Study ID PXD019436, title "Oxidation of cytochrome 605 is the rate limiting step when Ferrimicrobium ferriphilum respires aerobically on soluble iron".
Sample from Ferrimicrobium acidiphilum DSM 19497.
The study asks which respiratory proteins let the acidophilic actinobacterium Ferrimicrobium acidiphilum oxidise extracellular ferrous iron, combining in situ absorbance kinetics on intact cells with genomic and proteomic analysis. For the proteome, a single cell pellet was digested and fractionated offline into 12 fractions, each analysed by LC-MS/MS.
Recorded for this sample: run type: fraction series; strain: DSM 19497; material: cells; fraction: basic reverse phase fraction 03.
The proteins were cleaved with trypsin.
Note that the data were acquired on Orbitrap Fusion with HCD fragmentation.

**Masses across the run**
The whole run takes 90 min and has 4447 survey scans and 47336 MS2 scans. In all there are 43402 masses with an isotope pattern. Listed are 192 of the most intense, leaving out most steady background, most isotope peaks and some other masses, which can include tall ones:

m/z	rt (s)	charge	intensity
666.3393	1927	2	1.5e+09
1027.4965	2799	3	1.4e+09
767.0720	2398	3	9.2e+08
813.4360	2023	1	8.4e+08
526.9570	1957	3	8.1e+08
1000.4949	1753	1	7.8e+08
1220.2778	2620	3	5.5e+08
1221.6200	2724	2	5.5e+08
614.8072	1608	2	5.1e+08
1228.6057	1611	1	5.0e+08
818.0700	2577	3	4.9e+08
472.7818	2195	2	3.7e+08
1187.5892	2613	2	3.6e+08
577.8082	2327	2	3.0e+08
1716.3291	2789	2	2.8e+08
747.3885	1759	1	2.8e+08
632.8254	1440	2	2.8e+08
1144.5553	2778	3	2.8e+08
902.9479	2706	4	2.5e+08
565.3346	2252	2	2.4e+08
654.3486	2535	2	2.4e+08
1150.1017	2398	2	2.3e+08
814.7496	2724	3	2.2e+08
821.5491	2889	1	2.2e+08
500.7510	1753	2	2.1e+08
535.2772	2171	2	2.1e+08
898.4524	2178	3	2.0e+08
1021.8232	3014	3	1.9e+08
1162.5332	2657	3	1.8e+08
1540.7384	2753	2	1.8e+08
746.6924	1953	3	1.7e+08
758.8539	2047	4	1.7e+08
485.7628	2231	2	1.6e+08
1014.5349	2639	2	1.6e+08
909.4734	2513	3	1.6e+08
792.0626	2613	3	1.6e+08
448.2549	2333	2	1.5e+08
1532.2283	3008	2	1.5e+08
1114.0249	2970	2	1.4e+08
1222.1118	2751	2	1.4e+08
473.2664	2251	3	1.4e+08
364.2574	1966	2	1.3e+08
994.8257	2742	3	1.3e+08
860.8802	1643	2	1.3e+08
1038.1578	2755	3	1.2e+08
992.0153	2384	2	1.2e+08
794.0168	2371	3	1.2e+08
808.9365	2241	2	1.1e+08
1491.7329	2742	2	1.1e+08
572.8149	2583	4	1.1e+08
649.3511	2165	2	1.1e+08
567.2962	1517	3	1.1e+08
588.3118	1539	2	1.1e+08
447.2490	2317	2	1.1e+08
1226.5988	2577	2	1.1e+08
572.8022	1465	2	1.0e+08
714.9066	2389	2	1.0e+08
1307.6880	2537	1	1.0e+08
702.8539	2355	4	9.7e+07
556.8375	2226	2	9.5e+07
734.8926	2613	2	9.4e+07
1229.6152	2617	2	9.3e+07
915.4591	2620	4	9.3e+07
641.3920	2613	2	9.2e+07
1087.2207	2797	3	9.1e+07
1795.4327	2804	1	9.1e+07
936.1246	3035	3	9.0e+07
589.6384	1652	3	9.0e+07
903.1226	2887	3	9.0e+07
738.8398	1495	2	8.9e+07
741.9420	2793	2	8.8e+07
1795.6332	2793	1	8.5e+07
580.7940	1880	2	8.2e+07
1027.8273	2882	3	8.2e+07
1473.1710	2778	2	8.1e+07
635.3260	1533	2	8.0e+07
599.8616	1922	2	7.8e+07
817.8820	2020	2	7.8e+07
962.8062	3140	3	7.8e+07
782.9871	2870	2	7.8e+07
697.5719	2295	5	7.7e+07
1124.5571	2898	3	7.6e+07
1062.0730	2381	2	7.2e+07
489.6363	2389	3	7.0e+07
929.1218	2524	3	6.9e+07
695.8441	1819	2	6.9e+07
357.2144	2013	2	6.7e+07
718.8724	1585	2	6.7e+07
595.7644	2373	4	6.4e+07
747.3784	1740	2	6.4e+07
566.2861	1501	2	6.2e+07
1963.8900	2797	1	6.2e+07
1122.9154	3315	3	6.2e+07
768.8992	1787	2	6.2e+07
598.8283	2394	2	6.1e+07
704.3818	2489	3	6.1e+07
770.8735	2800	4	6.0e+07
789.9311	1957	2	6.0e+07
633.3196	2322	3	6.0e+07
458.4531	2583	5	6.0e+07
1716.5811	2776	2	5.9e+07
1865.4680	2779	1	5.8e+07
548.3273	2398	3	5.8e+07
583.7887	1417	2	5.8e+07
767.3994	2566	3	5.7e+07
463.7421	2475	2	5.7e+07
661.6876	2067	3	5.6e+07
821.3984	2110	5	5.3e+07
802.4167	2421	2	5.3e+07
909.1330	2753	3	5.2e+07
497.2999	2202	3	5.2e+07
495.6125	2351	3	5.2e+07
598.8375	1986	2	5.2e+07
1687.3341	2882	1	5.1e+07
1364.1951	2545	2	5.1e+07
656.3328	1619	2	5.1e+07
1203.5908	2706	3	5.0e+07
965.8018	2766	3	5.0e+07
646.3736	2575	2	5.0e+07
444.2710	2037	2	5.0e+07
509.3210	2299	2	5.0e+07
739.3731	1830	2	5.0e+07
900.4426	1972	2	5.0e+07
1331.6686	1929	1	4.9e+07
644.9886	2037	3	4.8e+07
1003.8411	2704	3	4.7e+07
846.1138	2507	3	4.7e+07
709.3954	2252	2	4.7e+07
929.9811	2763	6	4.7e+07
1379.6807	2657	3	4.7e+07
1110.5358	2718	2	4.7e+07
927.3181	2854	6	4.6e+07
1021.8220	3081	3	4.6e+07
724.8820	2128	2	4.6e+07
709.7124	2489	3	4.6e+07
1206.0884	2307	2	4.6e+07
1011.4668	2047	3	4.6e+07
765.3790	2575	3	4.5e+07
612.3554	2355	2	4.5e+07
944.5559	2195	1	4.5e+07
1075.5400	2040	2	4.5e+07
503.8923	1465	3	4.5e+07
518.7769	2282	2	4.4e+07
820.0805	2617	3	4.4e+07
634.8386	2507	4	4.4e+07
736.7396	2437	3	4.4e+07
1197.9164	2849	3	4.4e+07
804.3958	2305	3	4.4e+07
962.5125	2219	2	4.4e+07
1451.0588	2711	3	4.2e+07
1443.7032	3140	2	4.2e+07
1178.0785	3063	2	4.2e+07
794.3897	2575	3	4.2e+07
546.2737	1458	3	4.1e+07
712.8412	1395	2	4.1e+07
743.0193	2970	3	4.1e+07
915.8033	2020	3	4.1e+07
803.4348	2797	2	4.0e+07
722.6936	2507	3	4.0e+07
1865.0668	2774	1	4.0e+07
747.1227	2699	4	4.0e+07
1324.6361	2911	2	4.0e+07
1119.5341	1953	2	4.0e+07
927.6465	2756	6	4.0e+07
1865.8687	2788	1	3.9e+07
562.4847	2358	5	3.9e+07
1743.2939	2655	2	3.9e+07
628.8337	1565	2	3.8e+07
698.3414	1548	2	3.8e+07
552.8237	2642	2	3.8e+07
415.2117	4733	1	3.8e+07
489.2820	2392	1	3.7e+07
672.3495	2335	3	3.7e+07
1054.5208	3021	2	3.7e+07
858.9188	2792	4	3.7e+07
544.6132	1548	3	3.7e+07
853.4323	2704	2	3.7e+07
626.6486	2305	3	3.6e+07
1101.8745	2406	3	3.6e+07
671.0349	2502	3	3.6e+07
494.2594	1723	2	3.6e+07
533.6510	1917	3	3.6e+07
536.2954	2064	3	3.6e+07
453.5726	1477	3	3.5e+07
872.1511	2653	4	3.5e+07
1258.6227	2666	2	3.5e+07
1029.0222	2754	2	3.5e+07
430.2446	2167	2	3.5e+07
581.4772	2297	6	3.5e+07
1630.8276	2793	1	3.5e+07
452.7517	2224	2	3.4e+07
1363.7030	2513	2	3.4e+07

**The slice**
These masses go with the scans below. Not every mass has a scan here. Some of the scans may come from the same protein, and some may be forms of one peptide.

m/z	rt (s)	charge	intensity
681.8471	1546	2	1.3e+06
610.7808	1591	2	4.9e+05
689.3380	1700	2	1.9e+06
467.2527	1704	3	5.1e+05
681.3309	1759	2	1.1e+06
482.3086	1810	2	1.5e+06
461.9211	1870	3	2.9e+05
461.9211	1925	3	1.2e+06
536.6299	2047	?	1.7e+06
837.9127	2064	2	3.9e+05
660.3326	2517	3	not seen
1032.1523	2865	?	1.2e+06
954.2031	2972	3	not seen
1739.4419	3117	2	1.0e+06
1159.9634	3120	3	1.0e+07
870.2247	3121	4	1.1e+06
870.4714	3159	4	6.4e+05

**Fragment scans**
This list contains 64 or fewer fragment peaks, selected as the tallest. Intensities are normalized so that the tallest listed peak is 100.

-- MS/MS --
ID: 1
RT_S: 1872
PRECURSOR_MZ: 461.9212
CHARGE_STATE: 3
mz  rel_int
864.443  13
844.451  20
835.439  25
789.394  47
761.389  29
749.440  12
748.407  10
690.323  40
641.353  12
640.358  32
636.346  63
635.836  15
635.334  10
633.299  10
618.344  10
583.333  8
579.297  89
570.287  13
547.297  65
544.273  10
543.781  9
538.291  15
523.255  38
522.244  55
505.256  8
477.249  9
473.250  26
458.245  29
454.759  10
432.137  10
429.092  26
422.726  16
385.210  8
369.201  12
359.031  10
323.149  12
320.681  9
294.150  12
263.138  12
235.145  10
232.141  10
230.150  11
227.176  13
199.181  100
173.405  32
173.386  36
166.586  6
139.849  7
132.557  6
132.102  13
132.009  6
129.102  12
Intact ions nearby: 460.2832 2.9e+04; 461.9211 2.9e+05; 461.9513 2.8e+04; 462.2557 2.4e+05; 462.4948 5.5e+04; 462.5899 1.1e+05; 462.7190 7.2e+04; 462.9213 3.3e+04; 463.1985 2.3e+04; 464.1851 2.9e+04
Fragment matches: y2 (294.150); y4 (522.244); y5 (635.334); y6 (748.407); y7 (835.439); y10(2+) (543.781); y11(2+) (579.297); y12(2+) (635.836); b2 (227.176); b7 (636.346); b8 (749.440); y1-H2O (129.102); y2-CH4SO (230.150); y4-CH4SO (458.245); y11-CH4SO(2+) (547.297); y11-H2O(2+) (570.287); b7-H2O (618.344); a2 (199.181); int. AGGH (323.149)
What it could be:
#1 LIAGGHSLLPMM[Oxidation]K (fairly confident)
#2 LIAGGHSLLPM[Oxidation]MK (doubtful)
Same sequence; the site is what is uncertain.
From: Carbon monoxide dehydrogenase medium chain (cutM2, A0A0D8FV11)

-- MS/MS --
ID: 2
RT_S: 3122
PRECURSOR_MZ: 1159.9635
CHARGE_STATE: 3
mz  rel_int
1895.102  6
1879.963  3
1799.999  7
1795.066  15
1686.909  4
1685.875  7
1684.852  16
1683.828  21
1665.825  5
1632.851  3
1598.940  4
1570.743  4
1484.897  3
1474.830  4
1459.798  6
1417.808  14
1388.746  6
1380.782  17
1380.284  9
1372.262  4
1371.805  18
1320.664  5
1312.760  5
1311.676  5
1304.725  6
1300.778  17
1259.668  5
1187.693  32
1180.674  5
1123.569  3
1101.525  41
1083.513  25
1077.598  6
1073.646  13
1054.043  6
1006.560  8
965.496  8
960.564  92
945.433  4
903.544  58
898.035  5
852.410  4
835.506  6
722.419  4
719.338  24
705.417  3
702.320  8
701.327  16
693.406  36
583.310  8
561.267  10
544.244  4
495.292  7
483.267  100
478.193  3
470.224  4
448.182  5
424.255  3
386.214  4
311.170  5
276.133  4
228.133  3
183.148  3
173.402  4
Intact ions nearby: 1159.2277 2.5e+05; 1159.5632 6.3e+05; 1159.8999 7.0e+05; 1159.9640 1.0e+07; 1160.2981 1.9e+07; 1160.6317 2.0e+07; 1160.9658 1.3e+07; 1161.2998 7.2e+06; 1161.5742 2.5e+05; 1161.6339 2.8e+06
Fragment matches: y4 (386.214); y5 (483.267); y7 (693.406); y9 (903.544); y10 (960.564); y11 (1073.646); y12 (1187.693); y13 (1300.778); y14 (1371.805); y15 (1484.897); y16 (1598.940); y18 (1795.066); y18(2+) (898.035); y28(2+) (1380.284); b4 (448.182); b5 (561.267); b7 (719.338); b9 (945.433); b11 (1101.525); b16 (1570.743); b17 (1683.828); b19 (1879.963); y24-NH3(2+) (1180.674); b5-NH3 (544.244); b7-H2O (701.327); b11-H2O (1083.513); b17-H2O (1665.825); int. NL (228.133); int. FQ (276.133); int. PVN (311.170); int. IPVN (424.255); int. PLGSD (470.224); int. PVNLA (495.292); int. PLGSDI (583.310); y28(2+)+i (1380.782)
What it could be:
#1 GDFQIGTPEGVPLGSDIPVNLAINLGPLPLPPGGR (confident)
From: Uncharacterized protein (FEAC_01460, A0A0D8FYK0)

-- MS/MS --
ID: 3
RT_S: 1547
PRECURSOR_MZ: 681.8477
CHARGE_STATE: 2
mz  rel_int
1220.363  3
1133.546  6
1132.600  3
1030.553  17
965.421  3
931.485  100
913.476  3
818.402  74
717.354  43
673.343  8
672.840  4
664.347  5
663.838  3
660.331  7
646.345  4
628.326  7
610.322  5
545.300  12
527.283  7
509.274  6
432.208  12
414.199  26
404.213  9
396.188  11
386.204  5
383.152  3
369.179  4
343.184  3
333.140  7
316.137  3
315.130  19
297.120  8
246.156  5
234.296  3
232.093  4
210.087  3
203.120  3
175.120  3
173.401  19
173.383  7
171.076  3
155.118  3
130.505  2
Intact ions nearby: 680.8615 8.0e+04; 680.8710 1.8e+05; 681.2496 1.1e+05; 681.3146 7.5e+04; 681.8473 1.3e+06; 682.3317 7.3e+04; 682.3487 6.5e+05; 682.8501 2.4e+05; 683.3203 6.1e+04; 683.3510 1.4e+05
Fragment matches: y1 (175.120); y2 (246.156); y6 (660.331); y7 (717.354); y9 (931.485); y10 (1030.553); b3 (232.093); b4 (333.140); b5 (432.208); b6 (545.300); b7 (646.345); b9 (818.402); y9-H2O (913.476); b4-H2O (315.130); b5-H2O (414.199); b6-H2O (527.283); b7-H2O (628.326); a5 (404.213); p-H2O(2+) (672.840); p-NH3(2+) (673.343)
What it could be:
#1 SGSTVLTGDEAVAR (confident)
From: Chromosome partition protein Smc (smc3, A0A0D8FR47)

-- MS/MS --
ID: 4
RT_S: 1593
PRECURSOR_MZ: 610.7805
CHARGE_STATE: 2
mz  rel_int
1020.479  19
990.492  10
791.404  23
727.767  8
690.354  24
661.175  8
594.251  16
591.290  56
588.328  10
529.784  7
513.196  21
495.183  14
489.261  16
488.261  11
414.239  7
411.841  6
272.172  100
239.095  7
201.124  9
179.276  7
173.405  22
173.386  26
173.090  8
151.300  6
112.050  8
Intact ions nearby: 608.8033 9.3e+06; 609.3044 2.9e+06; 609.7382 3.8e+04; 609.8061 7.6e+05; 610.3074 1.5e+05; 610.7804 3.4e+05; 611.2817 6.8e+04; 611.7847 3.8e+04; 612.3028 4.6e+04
Fragment matches: y2 (272.172); y5 (591.290); y6 (690.354); y7 (791.404); y10 (1020.479); b6-H2O (513.196); a2 (173.090); int. TV (201.124)
What it could be:
#1 EAGGDTVGFDPR (fairly confident)
From: Cobyrinic acid A,C-diamide synthase (cobB1, A0A0D8FYX3)

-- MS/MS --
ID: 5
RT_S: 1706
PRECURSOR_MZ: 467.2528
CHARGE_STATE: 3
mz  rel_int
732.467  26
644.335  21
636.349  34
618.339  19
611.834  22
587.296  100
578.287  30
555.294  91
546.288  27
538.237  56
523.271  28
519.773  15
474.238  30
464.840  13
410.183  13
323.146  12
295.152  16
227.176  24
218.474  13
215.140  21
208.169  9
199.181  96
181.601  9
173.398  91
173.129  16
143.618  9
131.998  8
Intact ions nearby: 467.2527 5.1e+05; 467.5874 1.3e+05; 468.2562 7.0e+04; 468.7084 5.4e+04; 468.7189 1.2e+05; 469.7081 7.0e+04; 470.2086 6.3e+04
Compared with scan 1, the neutral mass is about 15.99 Da heavier. The peaks in common include scan 1's b2 and b7. Moved by the same mass, divided by the ion's charge: scan 1's y4 to 538.237, y11(2+) to 587.296.
Fragment matches: y4 (538.237); y9(2+) (523.271); y11(2+) (587.296); b2 (227.176); b7 (636.349); y4-CH4SO (474.238); y11-CH4SO(2+) (555.294); y11-H2O(2+) (578.287); b7-H2O (618.339); a2 (199.181); int. AGGH (323.146)
What it could be:
#1 LIAGGHSLLPM[Oxidation]M[Oxidation]K (fairly confident)
From: Carbon monoxide dehydrogenase medium chain (cutM2, A0A0D8FV11)

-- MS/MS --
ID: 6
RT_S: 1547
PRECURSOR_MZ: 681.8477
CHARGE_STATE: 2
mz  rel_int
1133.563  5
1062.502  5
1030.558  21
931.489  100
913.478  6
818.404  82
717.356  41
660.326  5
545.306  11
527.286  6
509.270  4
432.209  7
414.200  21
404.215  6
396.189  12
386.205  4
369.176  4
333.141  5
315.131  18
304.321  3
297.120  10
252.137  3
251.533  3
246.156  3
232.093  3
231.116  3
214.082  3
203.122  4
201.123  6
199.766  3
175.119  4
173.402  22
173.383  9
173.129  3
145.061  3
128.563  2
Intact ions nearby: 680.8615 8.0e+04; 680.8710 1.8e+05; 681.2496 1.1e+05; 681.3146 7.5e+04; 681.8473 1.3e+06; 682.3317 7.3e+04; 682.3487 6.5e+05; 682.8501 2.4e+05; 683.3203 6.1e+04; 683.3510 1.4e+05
The same precursor as scan 3 and at about the same time. Shared peaks include that scan's b4, b5, y1, y2, y6, y7, y9 and y10.
Fragment matches: y1 (175.119); y2 (246.156); y5 (545.306); y6 (660.326); y7 (717.356); y9 (931.489); y10 (1030.558); b2 (145.061); b3 (232.093); b4 (333.141); b5 (432.209); y9-H2O (913.478); b3-H2O (214.082); b4-H2O (315.131); b5-H2O (414.200); b6-H2O (527.286); a5 (404.215); int. TV-CO (173.129); int. TV (201.123)
What it could be:
#1 SGSTVLTGDEAVAR (confident)
From: Chromosome partition protein Smc (smc3, A0A0D8FR47)

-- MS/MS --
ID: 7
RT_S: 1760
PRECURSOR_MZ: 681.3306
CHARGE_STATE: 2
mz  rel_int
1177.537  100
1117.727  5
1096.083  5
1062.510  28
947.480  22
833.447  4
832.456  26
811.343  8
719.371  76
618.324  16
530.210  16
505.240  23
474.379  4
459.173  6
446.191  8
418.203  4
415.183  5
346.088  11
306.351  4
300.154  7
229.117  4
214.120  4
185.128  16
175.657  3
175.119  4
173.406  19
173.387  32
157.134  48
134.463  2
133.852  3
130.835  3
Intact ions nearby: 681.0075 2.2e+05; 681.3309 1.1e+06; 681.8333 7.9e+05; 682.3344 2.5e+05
Fragment matches: y1 (175.119); y3 (418.203); y4 (505.240); y5 (618.324); y6 (719.371); y7 (832.456); y8 (947.480); y9 (1062.510); y10 (1177.537); b2 (185.128); b3 (300.154); b4 (415.183); b5 (530.210); a2 (157.134); int. ID (229.117); int. DDD (346.088); int. IDDD (459.173)
What it could be:
#1 AIDDDITLSNER (confident)
From: Chromosome partition protein Smc (smc3, A0A0D8FR47)

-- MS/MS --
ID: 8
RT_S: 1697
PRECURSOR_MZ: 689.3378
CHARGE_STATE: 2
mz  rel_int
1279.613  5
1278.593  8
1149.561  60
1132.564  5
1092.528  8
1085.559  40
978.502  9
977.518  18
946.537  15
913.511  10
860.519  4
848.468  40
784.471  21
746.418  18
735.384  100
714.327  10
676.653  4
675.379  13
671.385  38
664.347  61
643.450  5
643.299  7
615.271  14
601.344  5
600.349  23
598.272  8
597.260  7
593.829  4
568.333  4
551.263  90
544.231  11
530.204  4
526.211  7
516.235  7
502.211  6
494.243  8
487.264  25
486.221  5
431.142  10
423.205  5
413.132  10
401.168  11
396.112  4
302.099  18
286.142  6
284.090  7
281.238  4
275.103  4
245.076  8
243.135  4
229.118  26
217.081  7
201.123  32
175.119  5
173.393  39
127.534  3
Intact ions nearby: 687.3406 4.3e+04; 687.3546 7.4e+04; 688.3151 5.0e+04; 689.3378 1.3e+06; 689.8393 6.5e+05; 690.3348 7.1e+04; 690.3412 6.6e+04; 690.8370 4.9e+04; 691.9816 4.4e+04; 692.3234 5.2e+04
Fragment matches: y1 (175.119); y3 (423.205); y4 (494.243); y5 (551.263); y6 (664.347); y7 (735.384); y8 (848.468); y9 (977.518); y10 (1092.528); y11 (1149.561); y12 (1278.593); b2 (229.118); b3 (286.142); b4 (401.168); b5 (530.204); b6 (643.299); b7 (714.327); y5-CH4SO (487.264); y6-CH4SO (600.349); y7-CH4SO (671.385); y8-CH4SO (784.471); y9-CH4SO (913.511); y11-CH4SO (1085.559); a2 (201.123); int. DE-CO (217.081); int. EL (243.135); int. DE (245.076); int. EGD-H2O (284.090); int. EGD (302.099); int. EGDE (431.142)
What it could be:
#1 VEGDELAIGAM[Oxidation]TR (confident)
From: Carbon monoxide dehydrogenase medium chain (cutM2, A0A0D8FV11)

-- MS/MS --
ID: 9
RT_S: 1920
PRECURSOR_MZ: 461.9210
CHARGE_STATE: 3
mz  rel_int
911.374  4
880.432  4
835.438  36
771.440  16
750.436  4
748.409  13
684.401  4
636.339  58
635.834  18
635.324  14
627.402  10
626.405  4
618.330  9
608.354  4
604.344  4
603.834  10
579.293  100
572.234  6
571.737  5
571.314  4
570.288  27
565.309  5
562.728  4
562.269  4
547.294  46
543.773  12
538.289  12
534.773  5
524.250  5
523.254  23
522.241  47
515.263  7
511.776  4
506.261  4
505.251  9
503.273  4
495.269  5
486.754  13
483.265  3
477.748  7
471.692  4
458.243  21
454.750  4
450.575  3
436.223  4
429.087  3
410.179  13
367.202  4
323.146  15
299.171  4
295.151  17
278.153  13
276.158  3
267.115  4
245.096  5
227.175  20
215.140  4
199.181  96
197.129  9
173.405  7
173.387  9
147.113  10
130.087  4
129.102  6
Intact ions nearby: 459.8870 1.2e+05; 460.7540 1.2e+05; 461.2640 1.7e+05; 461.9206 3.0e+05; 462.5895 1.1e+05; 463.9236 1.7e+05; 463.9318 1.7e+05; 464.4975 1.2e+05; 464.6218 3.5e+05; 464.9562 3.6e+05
Same precursor as scan 1. A modification may sit on another residue here, which would move the fragments between the two sites. Shared peaks include scan 1's b7, y4, y5, y6, y7, y10(2+), y11(2+) and y12(2+).
Fragment matches: y1 (147.113); y2 (278.153); y4 (522.241); y5 (635.324); y6 (748.409); y7 (835.438); y8(2+) (486.754); y9(2+) (515.263); y10(2+) (543.773); y11(2+) (579.293); y12(2+) (635.834); b2 (227.175); b7 (636.339); y1-H2O (129.102); y1-NH3 (130.087); y4-CH4SO (458.243); y7-CH4SO (771.440); y8-H2O(2+) (477.748); y9-CH4SO(2+) (483.265); y9-H2O(2+) (506.261); y10-CH4SO(2+) (511.776); y10-H2O(2+) (534.773); y11-CH4SO(2+) (547.294); y11-H2O(2+) (570.288); y12-CH4SO(2+) (603.834); b7-H2O (618.330); a2 (199.181); a7 (608.354); int. PM[Oxidation] (245.096); int. IAGG (299.171); int. AGGH (323.146)
What it could be:
#1 LIAGGHSLLPM[Oxidation]MK (fairly confident)
#2 LIAGGHSLLPMM[Oxidation]K (doubtful)
Same sequence; the site is what is uncertain.
From: Carbon monoxide dehydrogenase medium chain (cutM2, A0A0D8FV11)

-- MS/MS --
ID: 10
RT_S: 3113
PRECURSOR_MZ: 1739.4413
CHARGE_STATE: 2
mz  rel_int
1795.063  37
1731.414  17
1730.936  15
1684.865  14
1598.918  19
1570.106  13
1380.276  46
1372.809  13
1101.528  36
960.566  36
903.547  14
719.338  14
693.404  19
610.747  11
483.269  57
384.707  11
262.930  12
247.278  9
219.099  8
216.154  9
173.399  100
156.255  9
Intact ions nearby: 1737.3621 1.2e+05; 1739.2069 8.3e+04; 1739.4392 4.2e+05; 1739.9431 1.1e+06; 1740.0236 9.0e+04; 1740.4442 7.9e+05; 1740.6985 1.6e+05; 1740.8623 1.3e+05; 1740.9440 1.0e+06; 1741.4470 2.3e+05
The same neutral mass as scan 2, in a different charge state and at about the same time. The peaks in common include that scan's b7, b11, y5, y7, y9, y10, y18 and y28(2+).
Fragment matches: y5 (483.269); y7 (693.404); y9 (903.547); y10 (960.566); y18 (1795.063); y28(2+) (1380.276); b7 (719.338); b11 (1101.528); p-NH3(2+) (1730.936)
What it could be:
#1 GDFQIGTPEGVPLGSDIPVNLAINLGPLPLPPGGR (tentative)
From: Uncharacterized protein (FEAC_01460, A0A0D8FYK0), if the peptide is right

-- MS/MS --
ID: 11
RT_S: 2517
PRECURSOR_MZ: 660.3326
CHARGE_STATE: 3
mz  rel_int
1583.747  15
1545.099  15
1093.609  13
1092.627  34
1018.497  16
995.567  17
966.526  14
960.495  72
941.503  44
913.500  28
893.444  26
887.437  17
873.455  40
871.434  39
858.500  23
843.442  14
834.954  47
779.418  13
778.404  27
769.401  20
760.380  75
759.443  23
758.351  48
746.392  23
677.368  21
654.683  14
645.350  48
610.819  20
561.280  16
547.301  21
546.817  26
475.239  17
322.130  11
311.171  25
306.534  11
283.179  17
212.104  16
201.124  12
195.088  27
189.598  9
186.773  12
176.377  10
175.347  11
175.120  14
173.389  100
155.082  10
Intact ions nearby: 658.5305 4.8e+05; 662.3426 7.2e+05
Fragment matches: y1 (175.120); y3 (475.239); y5 (645.350); y6 (760.380); y7 (873.455); y8 (960.495); y10(2+) (610.819); b2 (195.088); b7 (758.351); b8 (871.434); b9 (1018.497); b16-H2O(2+) (893.444); a8 (843.442)
What it could be:
#1 GHYAITDLFSLDGIYHR via the M+1 peak (confident)
From: Permease for cytosine/purine, uracil, thiamine, allantoin (FEAC_11380, A0A0D8FXL2)

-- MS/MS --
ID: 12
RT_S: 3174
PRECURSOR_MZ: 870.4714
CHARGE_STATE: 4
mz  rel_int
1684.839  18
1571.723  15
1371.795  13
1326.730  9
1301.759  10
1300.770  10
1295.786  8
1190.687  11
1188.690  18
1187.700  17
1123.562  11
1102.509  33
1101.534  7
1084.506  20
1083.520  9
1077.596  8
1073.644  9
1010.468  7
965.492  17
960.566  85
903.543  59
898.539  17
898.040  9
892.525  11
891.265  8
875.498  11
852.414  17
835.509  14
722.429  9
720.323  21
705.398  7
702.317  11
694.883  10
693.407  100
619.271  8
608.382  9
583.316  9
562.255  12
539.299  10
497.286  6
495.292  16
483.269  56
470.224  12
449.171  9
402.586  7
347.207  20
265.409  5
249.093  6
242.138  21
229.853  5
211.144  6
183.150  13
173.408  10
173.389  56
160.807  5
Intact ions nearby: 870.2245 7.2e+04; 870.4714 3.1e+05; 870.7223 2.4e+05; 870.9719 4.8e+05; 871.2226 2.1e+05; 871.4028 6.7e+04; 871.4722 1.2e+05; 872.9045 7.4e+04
Compared with scan 2, the neutral mass is about 0.99 Da heavier. Recurring here: scan 2's y7, y9, y10, y11, y12, y13, y14 and y18(2+). Moved by the same mass: scan 2's b4 to 449.171, b5 to 562.255, b7 to 720.323, b11 to 1102.509, b16 to 1571.723.
Fragment matches: y5 (483.269); y5(2+) (242.138); y7 (693.407); y7(2+) (347.207); y9 (903.543); y10 (960.566); y11 (1073.644); y12 (1187.700); y13 (1300.770); y14 (1371.795); y18(2+) (898.040); b4 (449.171); b5 (562.255); b6 (619.271); b7 (720.323); b11 (1102.509); b16 (1571.723); b17 (1684.839); b7-H2O (702.317); b11-H2O (1084.506); int. PL-CO (183.150); int. PL (211.144); int. PLGSD (470.224); int. PVNLA (495.292); int. PVNLAI (608.382); y18(2+)+i (898.539)
What it could be:
#1 GDFQ[Deamidated]IGTPEGVPLGSDIPVNLAINLGPLPLPPGGR (fairly confident)
From: Uncharacterized protein (FEAC_01460, A0A0D8FYK0)

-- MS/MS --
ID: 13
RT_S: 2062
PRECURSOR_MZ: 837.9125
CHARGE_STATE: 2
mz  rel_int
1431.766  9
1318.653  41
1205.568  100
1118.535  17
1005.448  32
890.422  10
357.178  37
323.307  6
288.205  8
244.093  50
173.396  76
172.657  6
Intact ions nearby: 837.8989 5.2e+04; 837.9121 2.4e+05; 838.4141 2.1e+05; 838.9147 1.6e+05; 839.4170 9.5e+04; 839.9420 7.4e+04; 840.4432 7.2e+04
Fragment matches: y2 (288.205); y7 (890.422); y8 (1005.448); y9 (1118.535); y10 (1205.568); y11 (1318.653); b2 (244.093); b3 (357.178)
What it could be:
#1 DQLISLDEQESEIR (confident)
From: Chromosome partition protein Smc (smc3, A0A0D8FR47)

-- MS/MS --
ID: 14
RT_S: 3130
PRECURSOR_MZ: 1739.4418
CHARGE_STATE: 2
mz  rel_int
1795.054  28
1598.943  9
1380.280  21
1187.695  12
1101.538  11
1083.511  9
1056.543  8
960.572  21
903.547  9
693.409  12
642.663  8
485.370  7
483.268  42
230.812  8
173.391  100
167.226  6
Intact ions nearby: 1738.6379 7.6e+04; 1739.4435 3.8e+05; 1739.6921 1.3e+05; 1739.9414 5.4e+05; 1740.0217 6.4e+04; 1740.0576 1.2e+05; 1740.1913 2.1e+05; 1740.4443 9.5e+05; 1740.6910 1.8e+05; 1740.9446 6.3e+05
Same neutral mass as scan 2, at another charge and at about the same time. Recurring here: that scan's y5, y7, y9, y10, y12, y16, y18 and y28(2+).
Fragment matches: y5 (483.268); y7 (693.409); y9 (903.547); y10 (960.572); y12 (1187.695); y16 (1598.943); y18 (1795.054); y28(2+) (1380.280); b11 (1101.538); b11-H2O (1083.511)
What it could be:
#1 GDFQIGTPEGVPLGSDIPVNLAINLGPLPLPPGGR (fairly confident)
From: Uncharacterized protein (FEAC_01460, A0A0D8FYK0)

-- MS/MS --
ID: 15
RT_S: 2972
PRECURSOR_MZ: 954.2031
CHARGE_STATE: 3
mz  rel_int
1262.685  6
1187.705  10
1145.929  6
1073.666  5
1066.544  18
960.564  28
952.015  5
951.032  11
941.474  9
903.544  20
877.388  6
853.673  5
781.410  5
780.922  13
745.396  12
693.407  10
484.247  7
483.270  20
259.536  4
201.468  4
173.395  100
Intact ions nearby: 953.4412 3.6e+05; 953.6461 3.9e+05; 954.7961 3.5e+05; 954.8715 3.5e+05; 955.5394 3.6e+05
Against scan 2, the neutral mass is about 617.28 Da lighter. The peaks in common include scan 2's y5, y7, y9, y10, y11 and y12. Shifted by that mass: scan 2's b11 to 484.247 (b5 here), b17 to 1066.544 (b11 here), b19 to 1262.685 (b13 here).
Fragment matches: y5 (483.270); y7 (693.407); y9 (903.544); y10 (960.564); y11 (1073.666); y12 (1187.705); b5 (484.247); b11 (1066.544); b13 (1262.685)
What it could be:
#1 TPEGVPLGSDIPVNLAINLGPLPLPPGGR (fairly confident)
From: Uncharacterized protein (FEAC_01460, A0A0D8FYK0)

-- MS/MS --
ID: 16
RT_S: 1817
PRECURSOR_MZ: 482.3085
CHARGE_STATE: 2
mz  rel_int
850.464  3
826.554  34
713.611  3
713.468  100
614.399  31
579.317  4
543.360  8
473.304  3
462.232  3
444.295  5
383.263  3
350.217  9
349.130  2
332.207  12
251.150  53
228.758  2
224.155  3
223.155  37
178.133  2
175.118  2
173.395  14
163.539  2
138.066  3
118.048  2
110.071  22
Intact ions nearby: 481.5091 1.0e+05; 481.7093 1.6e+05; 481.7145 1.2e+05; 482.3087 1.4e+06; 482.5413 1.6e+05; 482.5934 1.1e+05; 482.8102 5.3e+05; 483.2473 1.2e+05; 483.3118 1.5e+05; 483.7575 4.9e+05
Fragment matches: y1 (175.118); y4 (444.295); y5 (543.360); y6 (614.399); y7 (713.468); y8 (826.554); b2 (251.150); b3 (350.217); b3-H2O (332.207); a2 (223.155); p-H2O(2+) (473.304); int. LVAV (383.263); H immonium (110.071); a2+i (224.155)
What it could be:
#1 HLVAVLVGR (confident)
From: Carbon monoxide dehydrogenase medium chain (cutM2, A0A0D8FV11)

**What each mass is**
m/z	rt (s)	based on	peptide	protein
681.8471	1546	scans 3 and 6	SGSTVLTGDEAVAR	smc3
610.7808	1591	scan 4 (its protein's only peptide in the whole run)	EAGGDTVGFDPR	cobB1 (rests on one peptide)
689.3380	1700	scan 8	VEGDELAIGAM[Oxidation]TR	cutM2
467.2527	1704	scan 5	LIAGGHSLLPM[Oxidation]M[Oxidation]K	cutM2
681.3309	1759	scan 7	AIDDDITLSNER	smc3
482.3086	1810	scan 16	HLVAVLVGR	cutM2
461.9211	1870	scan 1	LIAGGHSLLPMM[Oxidation]K (site uncertain)	cutM2
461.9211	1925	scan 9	LIAGGHSLLPM[Oxidation]MK (site uncertain)	cutM2
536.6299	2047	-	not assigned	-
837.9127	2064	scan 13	DQLISLDEQESEIR	smc3
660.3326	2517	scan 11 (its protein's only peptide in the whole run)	GHYAITDLFSLDGIYHR via the M+1 peak	Permease for cytosine/purine, uracil, thiamine, allantoin (A0A0D8FXL2) (rests on one peptide)
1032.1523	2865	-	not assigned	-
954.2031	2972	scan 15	TPEGVPLGSDIPVNLAINLGPLPLPPGGR	Uncharacterized protein (A0A0D8FYK0)
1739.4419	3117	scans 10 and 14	GDFQIGTPEGVPLGSDIPVNLAINLGPLPLPPGGR	Uncharacterized protein (A0A0D8FYK0)
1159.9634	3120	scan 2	GDFQIGTPEGVPLGSDIPVNLAINLGPLPLPPGGR	Uncharacterized protein (A0A0D8FYK0)
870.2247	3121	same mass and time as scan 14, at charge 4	GDFQIGTPEGVPLGSDIPVNLAINLGPLPLPPGGR	Uncharacterized protein (A0A0D8FYK0)
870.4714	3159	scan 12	GDFQ[Deamidated]IGTPEGVPLGSDIPVNLAINLGPLPLPPGGR	Uncharacterized protein (A0A0D8FYK0)

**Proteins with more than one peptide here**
- Scans 1, 5, 8, 9 and 16: 3 peptides of Carbon monoxide dehydrogenase medium chain (cutM2, A0A0D8FV11). These scans cover residues 31-43, 66-78 and 269-277 of its 291 residues.
- Scans 2, 12, 14 and 15: 2 peptides of Uncharacterized protein (FEAC_01460, A0A0D8FYK0). These scans cover residues 55-89 of its 134 residues. Scan 10 may belong here too.
- Scans 3, 6, 7 and 13: 3 peptides of Chromosome partition protein Smc (smc3, A0A0D8FR47). These scans cover residues 102-115, 360-373 and 665-676 of its 883 residues.